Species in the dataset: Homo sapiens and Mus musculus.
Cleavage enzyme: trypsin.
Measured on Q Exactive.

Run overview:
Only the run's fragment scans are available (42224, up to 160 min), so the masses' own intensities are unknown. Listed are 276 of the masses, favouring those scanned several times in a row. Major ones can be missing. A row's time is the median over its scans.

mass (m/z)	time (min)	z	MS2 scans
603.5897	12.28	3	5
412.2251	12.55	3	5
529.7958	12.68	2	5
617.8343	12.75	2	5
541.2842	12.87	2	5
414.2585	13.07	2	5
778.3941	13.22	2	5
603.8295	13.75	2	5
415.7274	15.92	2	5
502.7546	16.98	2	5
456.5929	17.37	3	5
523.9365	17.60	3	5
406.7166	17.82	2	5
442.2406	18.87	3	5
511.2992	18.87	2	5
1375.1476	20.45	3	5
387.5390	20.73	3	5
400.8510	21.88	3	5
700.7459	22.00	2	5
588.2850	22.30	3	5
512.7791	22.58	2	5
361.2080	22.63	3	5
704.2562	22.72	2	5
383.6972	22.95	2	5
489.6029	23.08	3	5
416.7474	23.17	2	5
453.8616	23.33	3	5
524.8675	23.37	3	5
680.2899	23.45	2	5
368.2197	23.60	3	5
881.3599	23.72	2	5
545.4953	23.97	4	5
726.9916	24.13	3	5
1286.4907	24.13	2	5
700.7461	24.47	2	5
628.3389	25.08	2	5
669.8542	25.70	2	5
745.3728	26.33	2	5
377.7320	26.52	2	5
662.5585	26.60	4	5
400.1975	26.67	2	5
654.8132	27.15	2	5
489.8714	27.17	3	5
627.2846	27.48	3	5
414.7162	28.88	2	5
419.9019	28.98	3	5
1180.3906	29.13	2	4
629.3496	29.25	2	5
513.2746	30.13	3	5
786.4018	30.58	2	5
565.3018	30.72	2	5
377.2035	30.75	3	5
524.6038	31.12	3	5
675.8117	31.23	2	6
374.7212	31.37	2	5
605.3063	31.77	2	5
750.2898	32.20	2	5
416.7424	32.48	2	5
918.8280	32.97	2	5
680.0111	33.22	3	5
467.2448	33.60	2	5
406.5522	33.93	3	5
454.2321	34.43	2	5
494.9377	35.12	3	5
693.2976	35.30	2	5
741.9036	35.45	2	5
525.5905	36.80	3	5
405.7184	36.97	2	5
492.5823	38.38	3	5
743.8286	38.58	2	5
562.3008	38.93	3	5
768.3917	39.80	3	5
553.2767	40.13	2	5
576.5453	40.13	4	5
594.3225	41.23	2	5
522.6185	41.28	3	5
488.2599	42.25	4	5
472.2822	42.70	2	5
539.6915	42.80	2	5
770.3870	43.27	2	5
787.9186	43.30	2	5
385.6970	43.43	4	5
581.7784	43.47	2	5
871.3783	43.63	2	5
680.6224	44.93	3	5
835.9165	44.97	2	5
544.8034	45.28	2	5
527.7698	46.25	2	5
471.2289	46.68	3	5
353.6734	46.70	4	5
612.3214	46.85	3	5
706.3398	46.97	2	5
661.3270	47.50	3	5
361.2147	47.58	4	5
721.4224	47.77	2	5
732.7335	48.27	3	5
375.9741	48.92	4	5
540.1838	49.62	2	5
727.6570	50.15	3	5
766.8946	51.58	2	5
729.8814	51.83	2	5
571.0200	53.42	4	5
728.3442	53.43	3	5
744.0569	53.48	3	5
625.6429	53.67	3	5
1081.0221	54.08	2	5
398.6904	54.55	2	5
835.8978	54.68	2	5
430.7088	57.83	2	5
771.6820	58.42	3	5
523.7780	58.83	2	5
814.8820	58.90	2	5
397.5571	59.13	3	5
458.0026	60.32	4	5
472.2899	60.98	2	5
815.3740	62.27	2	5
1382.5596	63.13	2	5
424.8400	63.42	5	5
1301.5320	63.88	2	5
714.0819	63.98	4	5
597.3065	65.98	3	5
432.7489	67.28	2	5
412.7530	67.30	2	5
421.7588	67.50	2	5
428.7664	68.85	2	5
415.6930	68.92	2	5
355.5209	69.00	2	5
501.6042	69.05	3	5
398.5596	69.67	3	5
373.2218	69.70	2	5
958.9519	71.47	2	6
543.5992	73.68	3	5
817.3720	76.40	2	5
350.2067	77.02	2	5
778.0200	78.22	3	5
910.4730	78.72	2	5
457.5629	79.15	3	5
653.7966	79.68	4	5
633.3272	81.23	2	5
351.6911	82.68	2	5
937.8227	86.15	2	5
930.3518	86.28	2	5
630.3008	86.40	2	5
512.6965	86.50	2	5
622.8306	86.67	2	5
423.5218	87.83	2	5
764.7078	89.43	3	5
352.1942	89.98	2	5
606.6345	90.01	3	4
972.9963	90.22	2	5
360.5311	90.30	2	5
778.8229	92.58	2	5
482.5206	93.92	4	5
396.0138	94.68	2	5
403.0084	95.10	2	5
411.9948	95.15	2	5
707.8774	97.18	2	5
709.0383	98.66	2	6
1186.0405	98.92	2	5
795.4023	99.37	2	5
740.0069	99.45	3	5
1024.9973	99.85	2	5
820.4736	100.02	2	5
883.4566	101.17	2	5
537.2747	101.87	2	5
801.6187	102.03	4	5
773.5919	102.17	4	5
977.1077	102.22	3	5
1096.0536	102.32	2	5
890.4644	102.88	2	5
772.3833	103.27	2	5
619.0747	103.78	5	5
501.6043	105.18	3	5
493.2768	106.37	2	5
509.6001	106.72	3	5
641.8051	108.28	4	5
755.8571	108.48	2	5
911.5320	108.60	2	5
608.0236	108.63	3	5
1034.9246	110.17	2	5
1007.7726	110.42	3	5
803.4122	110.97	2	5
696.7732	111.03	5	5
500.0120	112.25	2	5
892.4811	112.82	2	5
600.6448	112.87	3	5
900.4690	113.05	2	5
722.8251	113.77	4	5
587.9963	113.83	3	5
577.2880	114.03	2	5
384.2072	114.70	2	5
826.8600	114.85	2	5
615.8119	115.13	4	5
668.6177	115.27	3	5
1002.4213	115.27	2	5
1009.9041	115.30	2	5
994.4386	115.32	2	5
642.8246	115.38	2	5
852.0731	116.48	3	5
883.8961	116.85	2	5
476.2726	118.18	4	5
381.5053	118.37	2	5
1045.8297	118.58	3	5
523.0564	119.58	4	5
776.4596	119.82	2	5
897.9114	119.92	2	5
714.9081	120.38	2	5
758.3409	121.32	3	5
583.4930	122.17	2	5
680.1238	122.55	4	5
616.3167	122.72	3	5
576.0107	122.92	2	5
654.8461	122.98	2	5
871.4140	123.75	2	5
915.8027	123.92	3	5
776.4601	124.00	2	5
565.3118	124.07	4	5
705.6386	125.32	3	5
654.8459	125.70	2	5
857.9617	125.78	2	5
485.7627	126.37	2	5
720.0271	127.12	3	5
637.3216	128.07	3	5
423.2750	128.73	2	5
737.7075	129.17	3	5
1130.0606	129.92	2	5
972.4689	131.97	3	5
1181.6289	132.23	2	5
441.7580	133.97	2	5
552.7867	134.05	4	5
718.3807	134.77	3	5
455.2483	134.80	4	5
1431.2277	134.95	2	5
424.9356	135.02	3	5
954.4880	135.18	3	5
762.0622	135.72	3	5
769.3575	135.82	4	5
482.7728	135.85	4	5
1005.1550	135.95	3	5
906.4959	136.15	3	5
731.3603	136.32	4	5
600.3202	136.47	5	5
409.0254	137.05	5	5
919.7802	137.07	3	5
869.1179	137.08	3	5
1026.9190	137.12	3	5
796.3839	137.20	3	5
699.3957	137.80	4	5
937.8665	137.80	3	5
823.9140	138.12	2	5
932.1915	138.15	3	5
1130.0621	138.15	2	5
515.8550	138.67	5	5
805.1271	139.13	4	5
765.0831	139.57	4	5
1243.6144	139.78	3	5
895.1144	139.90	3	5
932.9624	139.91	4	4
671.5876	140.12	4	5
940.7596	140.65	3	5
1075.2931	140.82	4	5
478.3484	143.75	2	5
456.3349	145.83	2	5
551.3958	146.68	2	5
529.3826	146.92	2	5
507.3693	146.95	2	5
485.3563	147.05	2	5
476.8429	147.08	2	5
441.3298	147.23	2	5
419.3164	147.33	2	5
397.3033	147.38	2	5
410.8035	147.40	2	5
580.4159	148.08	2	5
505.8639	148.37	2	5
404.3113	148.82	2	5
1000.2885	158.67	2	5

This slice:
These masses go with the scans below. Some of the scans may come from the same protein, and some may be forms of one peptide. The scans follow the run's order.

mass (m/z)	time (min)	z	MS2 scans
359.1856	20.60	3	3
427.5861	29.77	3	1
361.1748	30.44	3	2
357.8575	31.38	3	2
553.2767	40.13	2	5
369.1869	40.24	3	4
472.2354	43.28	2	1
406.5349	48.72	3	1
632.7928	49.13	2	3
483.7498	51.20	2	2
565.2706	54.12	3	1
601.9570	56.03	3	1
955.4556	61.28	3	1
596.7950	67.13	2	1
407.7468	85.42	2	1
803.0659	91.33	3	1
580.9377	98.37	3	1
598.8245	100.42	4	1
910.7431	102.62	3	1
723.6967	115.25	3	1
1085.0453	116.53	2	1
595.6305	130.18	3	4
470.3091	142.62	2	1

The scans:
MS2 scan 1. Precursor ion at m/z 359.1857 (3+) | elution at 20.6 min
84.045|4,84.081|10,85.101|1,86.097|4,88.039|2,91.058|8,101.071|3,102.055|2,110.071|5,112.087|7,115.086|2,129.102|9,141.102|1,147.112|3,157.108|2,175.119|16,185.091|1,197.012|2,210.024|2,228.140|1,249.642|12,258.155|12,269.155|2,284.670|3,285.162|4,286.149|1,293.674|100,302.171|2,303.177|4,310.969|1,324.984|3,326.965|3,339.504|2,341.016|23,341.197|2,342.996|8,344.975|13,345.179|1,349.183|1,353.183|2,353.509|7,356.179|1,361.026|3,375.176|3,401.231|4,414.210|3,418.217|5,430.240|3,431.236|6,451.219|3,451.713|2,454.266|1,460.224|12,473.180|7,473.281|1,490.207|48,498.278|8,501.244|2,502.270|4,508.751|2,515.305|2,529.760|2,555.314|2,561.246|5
Fragment ions: D immonium (88.039); R-NH3 immonium (112.087); y1-H2O (157.108); y1 (175.119); internal-PS (185.091); y4-NH3^2 (249.642); y4^2 (258.155); y5-H2O^2 (284.670); y5-NH3^2 (285.162); y5^2 (293.674); p-H2O^3 (353.183); p-NH3^3 (353.509); b8^2 (451.219); y8-NH3^2 (451.713); y8^2 (460.224); b4-NH3 (473.180); b4 (490.207); y4-NH3 (498.278); y4 (515.305); b5 (561.246)
Sequence: RSMDAPSRR 99%
From: U2 snRNP-associated SURP motif-containing protein (U2SURP, O15042)

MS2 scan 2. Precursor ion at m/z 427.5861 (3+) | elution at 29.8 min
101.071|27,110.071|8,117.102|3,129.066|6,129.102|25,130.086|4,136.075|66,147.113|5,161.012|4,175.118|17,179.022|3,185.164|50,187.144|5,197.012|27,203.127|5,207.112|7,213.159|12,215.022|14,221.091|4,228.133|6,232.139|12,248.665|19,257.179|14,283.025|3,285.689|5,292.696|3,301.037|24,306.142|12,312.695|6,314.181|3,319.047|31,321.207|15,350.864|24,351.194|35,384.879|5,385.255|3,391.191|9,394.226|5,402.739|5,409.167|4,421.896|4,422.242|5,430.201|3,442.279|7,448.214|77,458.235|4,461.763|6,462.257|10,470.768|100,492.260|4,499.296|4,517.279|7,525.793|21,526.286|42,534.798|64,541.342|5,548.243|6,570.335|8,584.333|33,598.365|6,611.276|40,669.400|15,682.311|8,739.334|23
Fragment ions: Q immonium (101.071); y1 (175.118); a2 (185.164); b2 (213.159); y2 (232.139); y8^3 (314.181); y7^2 (422.242); y4 (458.235); y8-H2O^2 (461.763); y8-NH3^2 (462.257); y8^2 (470.768); y9-H2O^2 (525.793); y9-NH3^2 (526.286); y9^2 (534.798); y10^2 (584.333)
Sequence: LVQPTKRPEGR 99%
From: Enhancer of rudimentary homolog (ERH, P84090)

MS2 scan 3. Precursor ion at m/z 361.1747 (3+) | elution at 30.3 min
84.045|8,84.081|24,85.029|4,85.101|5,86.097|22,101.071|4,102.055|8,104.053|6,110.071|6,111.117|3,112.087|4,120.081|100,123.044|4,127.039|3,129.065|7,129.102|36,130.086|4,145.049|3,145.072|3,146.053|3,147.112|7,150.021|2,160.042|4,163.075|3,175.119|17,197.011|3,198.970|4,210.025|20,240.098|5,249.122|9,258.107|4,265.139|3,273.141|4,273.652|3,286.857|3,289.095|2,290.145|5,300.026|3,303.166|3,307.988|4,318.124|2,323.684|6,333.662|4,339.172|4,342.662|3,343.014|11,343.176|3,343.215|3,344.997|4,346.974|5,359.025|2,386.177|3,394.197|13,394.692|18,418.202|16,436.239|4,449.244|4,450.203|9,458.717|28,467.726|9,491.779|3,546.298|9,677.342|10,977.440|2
Fragment ions: E-H2O immonium (84.045); K-NH3 immonium (84.081); Q immonium (101.071); E immonium (102.055); M immonium (104.053); R-NH3 immonium (112.087); F immonium (120.081); y1 (175.119); internal-EQ-H2O (240.098); a2 (249.122); internal-EQ (258.107); y4-NH3^2 (265.139); y4^2 (273.652); y2 (290.145); y5^2 (339.172); y6-H2O^2 (394.197); y6-NH3^2 (394.692); y3 (418.202); y7-H2O^2 (458.717); y7^2 (467.726); y4 (546.298); y5 (677.342)
Sequence: FEQMKQDR 99%
From: Polyadenylate-binding protein 1 (PABPC1, P11940) (or a close relative)

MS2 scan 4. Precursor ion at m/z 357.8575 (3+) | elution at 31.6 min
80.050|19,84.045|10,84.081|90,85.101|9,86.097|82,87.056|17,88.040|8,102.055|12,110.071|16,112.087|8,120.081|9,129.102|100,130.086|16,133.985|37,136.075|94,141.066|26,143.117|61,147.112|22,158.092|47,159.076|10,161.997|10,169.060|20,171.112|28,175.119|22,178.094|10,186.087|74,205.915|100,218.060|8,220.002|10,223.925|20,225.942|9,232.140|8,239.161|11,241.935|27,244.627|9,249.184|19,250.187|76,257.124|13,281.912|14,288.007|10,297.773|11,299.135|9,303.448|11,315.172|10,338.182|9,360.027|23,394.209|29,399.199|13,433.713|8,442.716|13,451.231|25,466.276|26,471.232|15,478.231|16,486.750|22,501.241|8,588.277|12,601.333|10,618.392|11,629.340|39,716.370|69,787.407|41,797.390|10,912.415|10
Fragment ions: K-NH3 immonium (84.081); N immonium (87.056); R-NH3 immonium (112.087); y1-H2O (129.102); y1-NH3 (130.086); Y immonium (136.075); a2 (143.117); y1 (147.112); b2 (171.112); internal-ANA (257.124); y4^2 (315.172); b4-H2O (338.182); y6^2 (394.209); y7-NH3^2 (442.716); y7^2 (451.231); y3 (466.276); y8-NH3^2 (478.231); y8^2 (486.750); b6-H2O (588.277); y4 (629.340); y5 (716.370); y6 (787.407)
Sequence: VANASYYRK 99%
From: U2 snRNP-associated SURP motif-containing protein (U2SURP, O15042)

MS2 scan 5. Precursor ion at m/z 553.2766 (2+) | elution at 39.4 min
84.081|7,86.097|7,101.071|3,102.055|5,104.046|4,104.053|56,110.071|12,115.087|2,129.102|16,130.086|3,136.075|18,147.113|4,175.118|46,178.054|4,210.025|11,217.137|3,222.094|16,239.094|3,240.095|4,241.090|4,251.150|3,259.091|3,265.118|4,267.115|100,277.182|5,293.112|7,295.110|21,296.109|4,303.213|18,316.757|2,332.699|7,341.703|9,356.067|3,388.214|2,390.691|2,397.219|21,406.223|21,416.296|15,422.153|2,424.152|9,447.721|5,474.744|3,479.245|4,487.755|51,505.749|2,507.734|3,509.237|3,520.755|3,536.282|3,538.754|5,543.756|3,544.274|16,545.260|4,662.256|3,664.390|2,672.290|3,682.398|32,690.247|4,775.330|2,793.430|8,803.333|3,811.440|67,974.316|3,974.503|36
Fragment ions: K-NH3 immonium (84.081); L/I immonium (86.097); E immonium (102.055); M immonium (104.053); H immonium (110.071); Y immonium (136.075); y1 (175.118); internal-HL (251.150); internal-EE (259.091); internal-YE-CO (265.118); a2 (267.115); y4^2 (277.182); internal-YE (293.112); b2 (295.110); y2 (303.213); y5-H2O^2 (332.699); y5^2 (341.703); y6-H2O^2 (397.219); y6^2 (406.223); y3 (416.296); internal-YEE (422.153); b3 (424.152); y7-NH3^2 (479.245); y7^2 (487.755); internal-EEHL (509.237); p-H2O^2 (544.274); a5 (662.256); y5-H2O (664.390); y5 (682.398); b5 (690.247); y6-H2O (793.430); b6 (803.333); y6 (811.440); y7 (974.503)
Sequence: MYEEHLKR 99%
From: Enhancer of rudimentary homolog (ERH, P84090)

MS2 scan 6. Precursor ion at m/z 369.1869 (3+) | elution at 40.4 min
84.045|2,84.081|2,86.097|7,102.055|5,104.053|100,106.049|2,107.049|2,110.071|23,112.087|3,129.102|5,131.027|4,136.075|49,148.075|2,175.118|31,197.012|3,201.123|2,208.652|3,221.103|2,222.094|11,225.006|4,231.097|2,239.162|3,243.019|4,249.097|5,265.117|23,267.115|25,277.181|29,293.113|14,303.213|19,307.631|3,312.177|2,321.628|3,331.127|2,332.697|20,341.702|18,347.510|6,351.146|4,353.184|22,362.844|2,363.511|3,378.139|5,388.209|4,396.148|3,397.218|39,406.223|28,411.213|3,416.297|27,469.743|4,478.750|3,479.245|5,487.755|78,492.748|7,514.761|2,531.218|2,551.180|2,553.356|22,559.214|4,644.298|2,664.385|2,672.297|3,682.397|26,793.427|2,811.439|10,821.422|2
Same neutral mass as scan 5, in a different charge state. Shared peaks include scan 5's y2, y3, y4^2, y5, y5^2, y6, y6^2 and y7^2.
Fragment ions: E-H2O immonium (84.045); K-NH3 immonium (84.081); L/I immonium (86.097); E immonium (102.055); M immonium (104.053); H immonium (110.071); R-NH3 immonium (112.087); Y immonium (136.075); y1 (175.118); y3^2 (208.652); internal-YE-CO (265.117); a2 (267.115); y4^2 (277.181); internal-YE (293.113); y2 (303.213); y5-H2O^2 (332.697); y5^2 (341.702); p-NH3^3 (363.511); internal-EEH-H2O (378.139); internal-EEH (396.148); y6-H2O^2 (397.218); y6^2 (406.223); y3 (416.297); y7-H2O^2 (478.750); y7-NH3^2 (479.245); y7^2 (487.755); y4 (553.356); internal-YEEH (559.214); y5-H2O (664.385); y5 (682.397); y6-H2O (793.427); y6 (811.439)
Sequence: MYEEHLKR 99%
From: Enhancer of rudimentary homolog (ERH, P84090)

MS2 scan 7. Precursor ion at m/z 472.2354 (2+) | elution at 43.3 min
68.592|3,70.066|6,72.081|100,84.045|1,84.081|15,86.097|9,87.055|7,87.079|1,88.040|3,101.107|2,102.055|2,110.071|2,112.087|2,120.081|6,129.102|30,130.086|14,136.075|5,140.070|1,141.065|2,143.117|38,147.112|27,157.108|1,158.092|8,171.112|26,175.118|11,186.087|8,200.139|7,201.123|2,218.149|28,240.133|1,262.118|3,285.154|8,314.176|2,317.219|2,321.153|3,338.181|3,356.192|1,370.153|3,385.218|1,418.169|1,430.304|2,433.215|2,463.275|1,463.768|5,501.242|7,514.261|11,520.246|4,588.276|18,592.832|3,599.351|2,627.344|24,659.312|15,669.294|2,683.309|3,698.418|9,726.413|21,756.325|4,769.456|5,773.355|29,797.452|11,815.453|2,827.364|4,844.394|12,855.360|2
Relative to scan 4, the neutral mass is about 128.09 Da lighter. Recurring here: that scan's b2. Shifted by that mass: scan 4's y3 to 338.181 (y2 here), y4 to 501.242 (y3 here), y5 to 588.276 (y4 here), y6 to 659.312 (y5 here).
Fragment ions: V immonium (72.081); N immonium (87.055); R-NH3 immonium (112.087); Y immonium (136.075); a2 (143.117); y1-H2O (157.108); y1-NH3 (158.092); b2 (171.112); y1 (175.118); internal-AN (186.087); b3 (285.154); y2-NH3 (321.153); y2 (338.181); b4 (356.192); y3 (501.242); y4 (588.276); y5 (659.312); y6-NH3 (756.325); y6 (773.355); y7-NH3 (827.364); y7 (844.394)
Sequence: VANASYYR 99%
From: U2 snRNP-associated SURP motif-containing protein (U2SURP, O15042)
Probably mixed in: RVEELVAK (2+, m/z 472.28): y1 (147.112); y2 (218.149); y3 (317.219); b3 (385.218); y4 (430.304); b4 (514.261); b5 (627.344); b6 (726.413); b7 (797.452)

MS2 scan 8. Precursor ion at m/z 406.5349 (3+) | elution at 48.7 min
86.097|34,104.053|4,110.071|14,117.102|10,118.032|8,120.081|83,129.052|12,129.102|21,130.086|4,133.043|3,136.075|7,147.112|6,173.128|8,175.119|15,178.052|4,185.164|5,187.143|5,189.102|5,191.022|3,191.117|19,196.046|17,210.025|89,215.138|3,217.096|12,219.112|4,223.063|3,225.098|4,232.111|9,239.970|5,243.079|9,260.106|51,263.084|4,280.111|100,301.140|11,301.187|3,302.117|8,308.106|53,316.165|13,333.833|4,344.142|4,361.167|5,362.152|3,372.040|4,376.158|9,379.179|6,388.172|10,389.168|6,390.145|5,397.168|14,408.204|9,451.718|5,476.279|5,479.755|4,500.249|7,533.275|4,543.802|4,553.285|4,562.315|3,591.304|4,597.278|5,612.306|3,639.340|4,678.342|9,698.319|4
Fragment ions: L/I immonium (86.097); H immonium (110.071); F immonium (120.081); y1 (175.119); a2 (191.117); b2 (219.112); b3 (316.165); y9^3 (333.833); y7^2 (408.204); y8^2 (451.718); y9^2 (500.249); y5 (591.304); y6 (678.342)
Sequence: AFPSHSESSIR 99%
From: Transcription initiation factor TFIID subunit 1 (TAF1, P21675) (or a close relative)

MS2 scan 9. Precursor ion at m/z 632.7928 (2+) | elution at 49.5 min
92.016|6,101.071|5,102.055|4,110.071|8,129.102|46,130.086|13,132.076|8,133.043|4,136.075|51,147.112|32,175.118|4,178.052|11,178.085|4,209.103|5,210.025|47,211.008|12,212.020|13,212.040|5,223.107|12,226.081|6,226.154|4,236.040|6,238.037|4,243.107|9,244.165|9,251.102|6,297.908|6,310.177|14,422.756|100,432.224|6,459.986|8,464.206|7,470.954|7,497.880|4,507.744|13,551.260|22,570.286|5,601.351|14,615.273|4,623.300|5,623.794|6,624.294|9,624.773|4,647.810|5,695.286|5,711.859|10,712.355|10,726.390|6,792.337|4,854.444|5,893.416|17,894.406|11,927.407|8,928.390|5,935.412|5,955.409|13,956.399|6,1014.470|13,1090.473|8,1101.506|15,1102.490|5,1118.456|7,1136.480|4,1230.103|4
Fragment ions: y1-H2O (129.102); y1-NH3 (130.086); Y immonium (136.075); y1 (147.112); y2 (310.177); p-H2O^2 (623.794); b7 (792.337); a8 (927.407); y7 (935.412); b8 (955.409); a9 (1090.473); b9 (1118.456)
Sequence: TLDDM(+15.99)ISYYK 90%
From: Coiled-coil domain-containing protein 174 (CCDC174, Q6PII3)

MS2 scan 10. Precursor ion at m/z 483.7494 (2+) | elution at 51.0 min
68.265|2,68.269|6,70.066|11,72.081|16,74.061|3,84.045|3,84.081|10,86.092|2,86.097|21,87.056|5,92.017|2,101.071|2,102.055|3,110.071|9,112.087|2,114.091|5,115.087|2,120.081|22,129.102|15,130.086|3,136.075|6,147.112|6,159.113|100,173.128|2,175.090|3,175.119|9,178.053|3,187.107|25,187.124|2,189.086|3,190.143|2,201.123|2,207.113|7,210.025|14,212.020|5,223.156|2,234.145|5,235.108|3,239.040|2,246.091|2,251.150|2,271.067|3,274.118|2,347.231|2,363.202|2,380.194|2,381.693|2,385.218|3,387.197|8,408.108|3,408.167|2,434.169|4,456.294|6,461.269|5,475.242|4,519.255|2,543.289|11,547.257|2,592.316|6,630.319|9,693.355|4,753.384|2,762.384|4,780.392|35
Fragment ions: V immonium (72.081); T immonium (74.061); K-NH3 immonium (84.081); L/I immonium (86.097); N immonium (87.056); y1-H2O (129.102); y1-NH3 (130.086); y1 (147.112); a2 (159.113); internal-LS-CO (173.128); b2 (187.107); internal-ST (189.086); internal-LS (201.123); y2 (234.145); internal-MN (246.091); y3 (347.231); y7-H2O^2 (381.693); internal-STMN (434.169); y4 (461.269); p-NH3^2 (475.242); y5 (592.316); y6 (693.355); y7-H2O (762.384); y7 (780.392)
Sequence: SVSTMNLSK 99%
From: Ensconsin (MAP7, Q14244)

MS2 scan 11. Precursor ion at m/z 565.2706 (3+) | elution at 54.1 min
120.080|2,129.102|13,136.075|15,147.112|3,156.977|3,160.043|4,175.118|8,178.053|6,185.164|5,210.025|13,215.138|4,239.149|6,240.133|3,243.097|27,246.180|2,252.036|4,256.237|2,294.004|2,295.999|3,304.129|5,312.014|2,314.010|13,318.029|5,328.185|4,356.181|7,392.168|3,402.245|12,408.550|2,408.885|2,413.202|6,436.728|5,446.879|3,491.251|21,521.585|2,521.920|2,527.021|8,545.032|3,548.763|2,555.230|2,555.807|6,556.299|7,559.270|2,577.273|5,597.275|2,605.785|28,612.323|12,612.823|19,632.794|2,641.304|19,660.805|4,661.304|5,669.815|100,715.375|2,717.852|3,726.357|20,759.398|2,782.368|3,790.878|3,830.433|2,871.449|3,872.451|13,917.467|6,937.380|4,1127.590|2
Fragment ions: y1 (175.118); b2 (243.097); a3 (328.185); b3 (356.181); y4 (402.245); b4 (413.202); y15^3 (446.879); y10^2 (491.251); y11^2 (548.763); p-H2O^3 (559.270); y12^2 (577.273); y13-NH3^2 (597.275); y13^2 (605.785); y14-NH3^2 (632.794); y14^2 (641.304); y15-H2O^2 (660.805); y15-NH3^2 (661.304); y15^2 (669.815); y16^2 (726.357); y17-NH3^2 (782.368); y17^2 (790.878)
Sequence: (+42.01)-AELGAGGDGHRGGDGAVR 99%
From: Ensconsin (MAP7, Q14244)

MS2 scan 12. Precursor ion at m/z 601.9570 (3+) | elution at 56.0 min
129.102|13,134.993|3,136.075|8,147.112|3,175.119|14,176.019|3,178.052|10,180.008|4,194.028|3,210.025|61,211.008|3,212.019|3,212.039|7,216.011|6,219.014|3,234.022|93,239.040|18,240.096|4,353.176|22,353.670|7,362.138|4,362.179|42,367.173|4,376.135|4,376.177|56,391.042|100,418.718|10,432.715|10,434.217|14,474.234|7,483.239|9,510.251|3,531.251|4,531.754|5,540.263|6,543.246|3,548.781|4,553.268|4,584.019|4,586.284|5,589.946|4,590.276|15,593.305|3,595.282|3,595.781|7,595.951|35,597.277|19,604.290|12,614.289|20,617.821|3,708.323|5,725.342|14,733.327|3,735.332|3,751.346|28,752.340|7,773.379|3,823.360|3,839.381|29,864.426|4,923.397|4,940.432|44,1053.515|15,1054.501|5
Fragment ions: Y immonium (136.075); y1 (175.119); b6-H2O^2 (367.173); b6^2 (376.177); b7^2 (432.715); y3 (434.217); b8-H2O^2 (474.234); b8^2 (483.239); b9-H2O^2 (531.251); b9-NH3^2 (531.754); b9^2 (540.263); b4 (543.246); b10-H2O^2 (595.282); y9^2 (595.781); p-H2O^3 (595.951); y4 (597.277); b10^2 (604.290); b5 (614.289); y5-NH3 (708.323); y5 (725.342); b6-H2O (733.327); b6 (751.346); y12^2 (773.379); y6 (839.381); b7 (864.426); y7-NH3 (923.397); y7 (940.432); y8 (1053.515)
Sequence: EERQAHLTNQYMQR 99%
From: Polyadenylate-binding protein 1 (PABPC1, P11940)

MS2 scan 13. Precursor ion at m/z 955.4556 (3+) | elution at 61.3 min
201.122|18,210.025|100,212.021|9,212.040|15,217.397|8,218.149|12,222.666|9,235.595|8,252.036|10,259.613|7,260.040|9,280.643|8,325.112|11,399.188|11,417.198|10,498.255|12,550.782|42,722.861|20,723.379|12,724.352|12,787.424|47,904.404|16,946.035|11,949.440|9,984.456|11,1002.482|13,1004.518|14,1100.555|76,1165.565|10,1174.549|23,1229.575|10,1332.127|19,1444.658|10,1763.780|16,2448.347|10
Fragment ions: b2 (201.122); y2 (218.149); b4-H2O (399.188); b4 (417.198); b5-H2O (498.255); y11^2 (550.782); y8 (787.424); p-NH3^3 (949.440); y19^2 (1002.482); y11 (1100.555); y22-H2O^2 (1165.565); y22^2 (1174.549); y25^2 (1332.127); y14-NH3 (1444.658); b16 (1763.780)
Sequence: TVSEVSEQPKETSMTEPSEPGSKAEAK picked at isotope +1 90%
From: G patch domain-containing protein 8 (GPATCH8, Q9UKJ3)

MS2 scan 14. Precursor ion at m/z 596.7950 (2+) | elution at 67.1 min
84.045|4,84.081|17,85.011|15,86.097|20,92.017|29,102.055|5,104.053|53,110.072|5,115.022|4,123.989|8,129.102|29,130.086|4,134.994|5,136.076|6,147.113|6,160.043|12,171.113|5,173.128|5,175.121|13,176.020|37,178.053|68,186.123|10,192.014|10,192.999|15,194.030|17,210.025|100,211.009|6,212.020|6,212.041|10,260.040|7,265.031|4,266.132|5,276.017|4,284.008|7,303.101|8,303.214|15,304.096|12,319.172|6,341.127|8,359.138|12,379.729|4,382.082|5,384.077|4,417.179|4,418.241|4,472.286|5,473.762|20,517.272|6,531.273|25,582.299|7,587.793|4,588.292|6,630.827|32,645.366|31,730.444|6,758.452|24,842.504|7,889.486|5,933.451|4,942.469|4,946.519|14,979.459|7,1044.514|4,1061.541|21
Fragment ions: K-NH3 immonium (84.081); L/I immonium (86.097); M immonium (104.053); y1-H2O (129.102); y1-NH3 (130.086); y1 (147.113); y2 (303.214); b3 (304.096); y6^2 (379.729); internal-N(+0.98)GML (417.179); y3 (418.241); y8^2 (473.762); y9^2 (531.273); p-H2O^2 (587.793); y5 (645.366); y6 (758.452); y7 (889.486); y8 (946.519); y9-NH3 (1044.514); y9 (1061.541)
Sequence: MN(+0.98)GMLLNDRK 99%
From: Polyadenylate-binding protein 1 (PABPC1, P11940) (or a close relative)

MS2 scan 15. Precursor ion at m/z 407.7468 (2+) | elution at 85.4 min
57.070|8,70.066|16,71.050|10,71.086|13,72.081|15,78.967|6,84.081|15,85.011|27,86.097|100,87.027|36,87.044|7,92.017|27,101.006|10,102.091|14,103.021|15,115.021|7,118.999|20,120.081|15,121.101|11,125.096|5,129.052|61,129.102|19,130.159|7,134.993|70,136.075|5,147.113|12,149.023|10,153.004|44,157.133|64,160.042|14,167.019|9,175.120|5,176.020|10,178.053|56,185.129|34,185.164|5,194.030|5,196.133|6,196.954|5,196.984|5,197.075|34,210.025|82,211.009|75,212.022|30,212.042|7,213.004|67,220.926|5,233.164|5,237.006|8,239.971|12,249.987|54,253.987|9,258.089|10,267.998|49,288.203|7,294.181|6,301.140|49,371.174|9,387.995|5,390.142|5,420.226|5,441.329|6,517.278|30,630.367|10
Fragment ions: P immonium (70.066); K-NH3 immonium (84.081); L/I immonium (86.097); y1-H2O (129.102); y1 (147.113); a2 (157.133); b2 (185.129); y3 (420.226); y4 (517.278); y5 (630.367)
Sequence: AILPC(+57.02)IK 20%; else AIIPC(+57.02)IK 20%; else something unlisted 60%
These differ only by I and L, which have the same mass.
From: Eukaryotic initiation factor 4A-I (EIF4A1, P60842) (or a close relative), if the peptide is right

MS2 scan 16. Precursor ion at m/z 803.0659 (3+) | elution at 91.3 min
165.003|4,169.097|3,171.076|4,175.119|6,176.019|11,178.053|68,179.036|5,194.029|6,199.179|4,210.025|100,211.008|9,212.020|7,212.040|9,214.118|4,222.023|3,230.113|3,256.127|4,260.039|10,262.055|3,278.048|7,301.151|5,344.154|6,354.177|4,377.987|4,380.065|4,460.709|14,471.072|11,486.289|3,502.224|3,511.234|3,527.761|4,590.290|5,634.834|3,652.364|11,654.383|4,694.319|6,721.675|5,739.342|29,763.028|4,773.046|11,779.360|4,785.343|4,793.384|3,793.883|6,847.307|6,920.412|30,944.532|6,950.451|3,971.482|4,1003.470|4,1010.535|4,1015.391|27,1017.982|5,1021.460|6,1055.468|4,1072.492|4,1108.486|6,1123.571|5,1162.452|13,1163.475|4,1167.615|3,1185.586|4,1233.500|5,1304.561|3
Fragment ions: y9^2 (460.709); y10-H2O^2 (502.224); y10^2 (511.234); b11-H2O^2 (527.761); y7 (694.319); y9 (920.412); b10 (971.482); y10 (1021.460); y11 (1108.486)
Sequence: ENAGAAEKSITILSTPEGTSAAC(+57.02)K picked at isotope +1 60%; else something unlisted 40%
From: Insulin-like growth factor 2 mRNA-binding protein 3 (IGF2BP3, O00425), if the peptide is right

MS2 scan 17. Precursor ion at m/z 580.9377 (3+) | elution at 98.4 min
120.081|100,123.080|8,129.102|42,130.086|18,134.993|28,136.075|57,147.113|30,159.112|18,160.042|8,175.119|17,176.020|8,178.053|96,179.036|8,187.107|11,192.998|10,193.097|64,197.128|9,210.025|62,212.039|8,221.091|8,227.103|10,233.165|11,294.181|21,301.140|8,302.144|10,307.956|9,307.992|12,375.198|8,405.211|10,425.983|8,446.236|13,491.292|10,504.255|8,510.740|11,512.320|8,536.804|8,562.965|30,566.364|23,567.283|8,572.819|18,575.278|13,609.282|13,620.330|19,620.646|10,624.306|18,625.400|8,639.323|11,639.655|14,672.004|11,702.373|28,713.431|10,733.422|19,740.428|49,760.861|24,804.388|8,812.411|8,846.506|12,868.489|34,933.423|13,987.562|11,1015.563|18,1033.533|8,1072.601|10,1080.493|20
Fragment ions: F immonium (120.081); Y immonium (136.075); y1 (175.119); a2 (193.097); b2 (221.091); y3 (375.198); y4 (446.236); b9-H2O^2 (510.740); y5 (575.278); y10^2 (609.282); y13^2 (760.861); y7 (804.388); y8 (933.423); y9 (1080.493)
Sequence: GYGFVHFETQEAAER 99%
From: Polyadenylate-binding protein 1 (PABPC1, P11940)
Probably mixed in: RILELDQFK (2+, m/z 581.34): y1 (147.113); y2 (294.181); b4 (512.320); b5 (625.400); b6 (740.428); b7 (868.489); b8 (1015.563)

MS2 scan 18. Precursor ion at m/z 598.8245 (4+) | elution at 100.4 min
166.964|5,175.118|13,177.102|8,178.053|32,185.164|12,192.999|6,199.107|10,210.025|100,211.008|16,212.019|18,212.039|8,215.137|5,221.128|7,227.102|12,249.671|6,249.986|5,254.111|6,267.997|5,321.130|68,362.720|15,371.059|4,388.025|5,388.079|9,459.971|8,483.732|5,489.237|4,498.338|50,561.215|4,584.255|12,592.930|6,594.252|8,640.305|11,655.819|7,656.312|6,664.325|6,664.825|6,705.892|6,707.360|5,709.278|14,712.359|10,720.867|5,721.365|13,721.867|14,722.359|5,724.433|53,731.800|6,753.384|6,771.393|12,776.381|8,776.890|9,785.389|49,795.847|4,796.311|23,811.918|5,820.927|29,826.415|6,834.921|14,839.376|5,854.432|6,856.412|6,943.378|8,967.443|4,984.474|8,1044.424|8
Fragment ions: y1 (175.118); a2 (215.137); y4^2 (249.671); y6^2 (362.720); y4 (498.338); b11-H2O^2 (655.819); b11-NH3^2 (656.312); b11^2 (664.825); b12-H2O^2 (712.359); b12^2 (721.365); b12^2 M+1 (721.867); y6 (724.433); b13-H2O^2 (776.381); b13^2 (785.389); b14-NH3^2 (826.415); b14^2 (834.921)
Sequence: ELGETQRRPC(+57.02)TIQVPEPILR 90%
From: ATP-dependent RNA helicase DHX30 (DHX30, Q7L2E3)

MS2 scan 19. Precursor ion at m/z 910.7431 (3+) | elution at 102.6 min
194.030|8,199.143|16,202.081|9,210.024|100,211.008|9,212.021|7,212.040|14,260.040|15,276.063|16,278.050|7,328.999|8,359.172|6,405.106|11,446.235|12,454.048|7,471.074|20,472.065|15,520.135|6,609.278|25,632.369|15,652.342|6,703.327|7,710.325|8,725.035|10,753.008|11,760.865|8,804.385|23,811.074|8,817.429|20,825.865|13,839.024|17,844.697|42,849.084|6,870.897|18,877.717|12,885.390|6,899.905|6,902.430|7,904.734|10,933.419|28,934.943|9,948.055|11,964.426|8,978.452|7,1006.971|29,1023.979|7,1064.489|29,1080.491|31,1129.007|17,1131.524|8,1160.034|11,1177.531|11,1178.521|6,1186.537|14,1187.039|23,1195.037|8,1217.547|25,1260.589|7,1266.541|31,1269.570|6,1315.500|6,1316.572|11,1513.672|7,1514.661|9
Compared with scan 17, the neutral mass is about 989.42 Da heavier. Shared peaks include scan 17's y4, y7, y8, y9, y10^2 and y13^2.
Fragment ions: b2 (199.143); internal-C(+57.02)D (276.063); b3 (359.172); internal-C(+57.02)DE (405.106); y4 (446.235); internal-C(+57.02)DEN(+0.98) (520.135); y10^2 (609.278); y6 (703.327); y13^2 (760.865); y7 (804.385); b15^2 (825.865); y22^3 (844.697); y15^2 (870.897); y23^3 (877.717); p-H2O^3 (904.734); y8 (933.419); y16^2 (934.943); y17^2 (978.452); y18^2 (1006.971); y19^2 (1064.489); y9 (1080.491); y20^2 (1129.007); y21-H2O^2 (1177.531); b21^2 (1178.521); y21^2 (1186.537); y21^2 M+1 (1187.039); y10 (1217.547); y22^2 (1266.541); b14 (1513.672)
Sequence: VVC(+57.02)DEN(+0.98)GSKGYGFVHFETQEAAER 99%
From: Polyadenylate-binding protein 1 (PABPC1, P11940)

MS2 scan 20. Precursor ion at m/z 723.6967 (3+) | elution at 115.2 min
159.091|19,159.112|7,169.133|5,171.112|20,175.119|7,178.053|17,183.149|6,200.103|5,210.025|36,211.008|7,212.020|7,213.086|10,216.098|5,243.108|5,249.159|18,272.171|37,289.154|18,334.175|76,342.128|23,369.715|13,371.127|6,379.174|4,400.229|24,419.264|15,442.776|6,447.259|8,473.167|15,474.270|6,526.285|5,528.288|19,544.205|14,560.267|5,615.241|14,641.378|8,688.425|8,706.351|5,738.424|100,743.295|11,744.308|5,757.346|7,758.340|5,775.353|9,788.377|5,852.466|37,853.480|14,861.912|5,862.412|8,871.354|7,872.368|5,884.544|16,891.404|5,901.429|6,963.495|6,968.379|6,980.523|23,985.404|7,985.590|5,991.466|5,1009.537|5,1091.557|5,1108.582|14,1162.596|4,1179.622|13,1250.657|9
Fragment ions: b2 (171.112); y1 (175.119); internal-AQ (200.103); internal-PD (213.086); internal-QN (243.108); y2 (272.171); b3 (334.175); internal-PDE (342.128); y6^2 (369.715); y3 (400.229); a4 (419.264); b4 (447.259); internal-PDEM (473.167); y4 (528.288); internal-PDEMA (544.205); internal-PDEMAA (615.241); y6 (738.424); b7 (788.377); y7 (852.466); y15^2 (861.912); y15^2 M+1 (862.412); y8-NH3 (963.495); y8 (980.523); y17-NH3^2 (991.466); y9-NH3 (1091.557); y9 (1108.582); y10-NH3 (1162.596); y10 (1179.622); y11 (1250.657)
Sequence: VAYIPDEMAAQQNPLQQPR 99%
From: Insulin-like growth factor 2 mRNA-binding protein 3 (IGF2BP3, O00425)

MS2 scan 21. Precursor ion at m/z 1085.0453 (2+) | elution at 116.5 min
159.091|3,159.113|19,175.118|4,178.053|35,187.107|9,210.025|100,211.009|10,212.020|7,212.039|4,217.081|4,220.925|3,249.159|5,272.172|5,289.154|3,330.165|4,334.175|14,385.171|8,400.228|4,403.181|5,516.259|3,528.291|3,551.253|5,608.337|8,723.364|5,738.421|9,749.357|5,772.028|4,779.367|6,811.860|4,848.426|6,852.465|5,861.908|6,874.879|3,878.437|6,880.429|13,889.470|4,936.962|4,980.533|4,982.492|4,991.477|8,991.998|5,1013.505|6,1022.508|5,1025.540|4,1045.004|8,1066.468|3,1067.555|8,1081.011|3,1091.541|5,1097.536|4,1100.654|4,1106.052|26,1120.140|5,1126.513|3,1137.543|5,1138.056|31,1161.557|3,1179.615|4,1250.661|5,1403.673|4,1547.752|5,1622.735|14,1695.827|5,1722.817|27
The same neutral mass as scan 20, at another charge. Recurring here: scan 20's y3, y4, y6, y7, y8, y10, y11 and y15^2.
Fragment ions: y1 (175.118); y2 (272.172); b3 (334.175); y3 (400.228); y4 (528.291); y6 (738.421); y7 (852.465); y15^2 (861.908); y8 (980.533); y17-NH3^2 (991.477); y9-NH3 (1091.541); y10 (1179.615); y11 (1250.661); y15 (1722.817)
Sequence: VAYIPDEMAAQQNPLQQPR 99%
From: Insulin-like growth factor 2 mRNA-binding protein 3 (IGF2BP3, O00425)

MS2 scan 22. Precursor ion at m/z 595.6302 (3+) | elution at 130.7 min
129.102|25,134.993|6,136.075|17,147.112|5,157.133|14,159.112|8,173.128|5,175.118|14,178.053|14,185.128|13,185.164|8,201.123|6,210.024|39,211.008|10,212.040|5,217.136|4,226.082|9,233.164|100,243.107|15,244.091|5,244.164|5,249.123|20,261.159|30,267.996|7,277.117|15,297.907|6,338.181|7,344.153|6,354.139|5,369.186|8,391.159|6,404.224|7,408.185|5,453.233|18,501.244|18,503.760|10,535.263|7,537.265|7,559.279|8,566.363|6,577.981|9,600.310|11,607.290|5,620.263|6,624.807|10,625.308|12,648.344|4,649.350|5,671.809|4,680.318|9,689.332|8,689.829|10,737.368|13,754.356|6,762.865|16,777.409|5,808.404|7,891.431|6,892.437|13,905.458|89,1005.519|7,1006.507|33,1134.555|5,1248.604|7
Fragment ions: Y immonium (136.075); y1 (175.118); internal-EN-H2O (226.082); a2 (233.164); internal-NQ (243.107); internal-EN (244.091); internal-FE-CO (249.123); b2 (261.159); internal-FE (277.117); y2 (338.181); internal-NQT (344.153); y5^2 (369.186); internal-FEN (391.159); y7^2 (453.233); y3 (501.244); y8^2 (503.760); b4 (537.265); y9-NH3^2 (559.279); y4 (600.310); y10^2 (624.807); y10^2 M+1 (625.308); y11-H2O^2 (680.318); y11^2 (689.332); y11^2 M+1 (689.829); y5 (737.368); y12-NH3^2 (754.356); y12^2 (762.865); y6 (808.404); y7 (905.458); y8 (1006.507); y9 (1134.555); y10 (1248.604)
Sequence: FLFENQTPAHVYYR 99%
From: U2 snRNP-associated SURP motif-containing protein (U2SURP, O15042)

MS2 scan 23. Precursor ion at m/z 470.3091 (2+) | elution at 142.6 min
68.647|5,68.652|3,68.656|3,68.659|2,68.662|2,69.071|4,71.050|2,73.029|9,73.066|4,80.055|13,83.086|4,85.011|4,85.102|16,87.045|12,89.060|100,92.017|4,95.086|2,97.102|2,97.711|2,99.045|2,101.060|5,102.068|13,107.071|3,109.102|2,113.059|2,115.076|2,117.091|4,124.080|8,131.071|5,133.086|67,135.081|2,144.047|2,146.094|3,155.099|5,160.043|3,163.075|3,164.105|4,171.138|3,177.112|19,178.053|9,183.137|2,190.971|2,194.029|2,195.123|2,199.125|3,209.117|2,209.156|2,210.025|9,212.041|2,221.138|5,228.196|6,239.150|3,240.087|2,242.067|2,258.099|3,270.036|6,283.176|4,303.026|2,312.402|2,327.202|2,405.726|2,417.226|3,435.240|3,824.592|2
Fragment ions: no assignments
Sequence: no peptide assigned

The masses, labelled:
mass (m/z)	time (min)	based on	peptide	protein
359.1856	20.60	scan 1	RSMDAPSRR	U2SURP
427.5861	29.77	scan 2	LVQPTKRPEGR	ERH
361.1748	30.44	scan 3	FEQMKQDR	PABPC1 (or a close relative)
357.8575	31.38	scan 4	VANASYYRK	U2SURP
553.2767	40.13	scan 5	MYEEHLKR	ERH
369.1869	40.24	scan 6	MYEEHLKR	ERH
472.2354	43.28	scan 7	VANASYYR	U2SURP
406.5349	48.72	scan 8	AFPSHSESSIR	TAF1 (or a close relative)
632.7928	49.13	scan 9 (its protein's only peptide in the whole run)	TLDDM(+15.99)ISYYK	CCDC174 (rests on one peptide)
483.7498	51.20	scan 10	SVSTMNLSK	MAP7
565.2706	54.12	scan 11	(+42.01)-AELGAGGDGHRGGDGAVR	MAP7
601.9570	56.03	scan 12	EERQAHLTNQYMQR	PABPC1
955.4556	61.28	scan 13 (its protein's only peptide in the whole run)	TVSEVSEQPKETSMTEPSEPGSKAEAK picked at isotope +1	GPATCH8 (rests on one peptide)
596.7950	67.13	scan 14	MN(+0.98)GMLLNDRK	PABPC1 (or a close relative)
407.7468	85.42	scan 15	AILPC(+57.02)IK (only a guess)	EIF4A1 (or a close relative), if the peptide is right
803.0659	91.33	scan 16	ENAGAAEKSITILSTPEGTSAAC(+57.02)K picked at isotope +1 (uncertain)	IGF2BP3, if the peptide is right
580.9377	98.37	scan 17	GYGFVHFETQEAAER	PABPC1
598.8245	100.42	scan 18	ELGETQRRPC(+57.02)TIQVPEPILR	DHX30
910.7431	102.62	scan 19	VVC(+57.02)DEN(+0.98)GSKGYGFVHFETQEAAER	PABPC1
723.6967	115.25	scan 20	VAYIPDEMAAQQNPLQQPR	IGF2BP3
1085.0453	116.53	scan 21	VAYIPDEMAAQQNPLQQPR	IGF2BP3
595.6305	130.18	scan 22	FLFENQTPAHVYYR	U2SURP
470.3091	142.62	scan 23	not assigned	-

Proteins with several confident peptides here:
- Scans 1, 4, 7 and 22: 4 peptides of U2 snRNP-associated SURP motif-containing protein (U2SURP, O15042). These scans cover residues 243-251, 461-474 and 609-617 of its 1029 residues.
- Scans 2, 5 and 6: 2 peptides of Enhancer of rudimentary homolog (ERH, P84090). These scans cover residues 7-17 and 35-42 of its 104 residues.
- Scans 3, 12, 14, 17 and 19: 5 peptides of Polyadenylate-binding protein 1 (PABPC1, P11940). These scans cover residues 130-153, 158-167, 280-287 and 372-385 of its 636 residues. 2 of the peptides could also come from a close relative.
- Scans 10 and 11: 2 peptides of Ensconsin (MAP7, Q14244). These scans cover residues 2-19 and 181-189 of its 749 residues.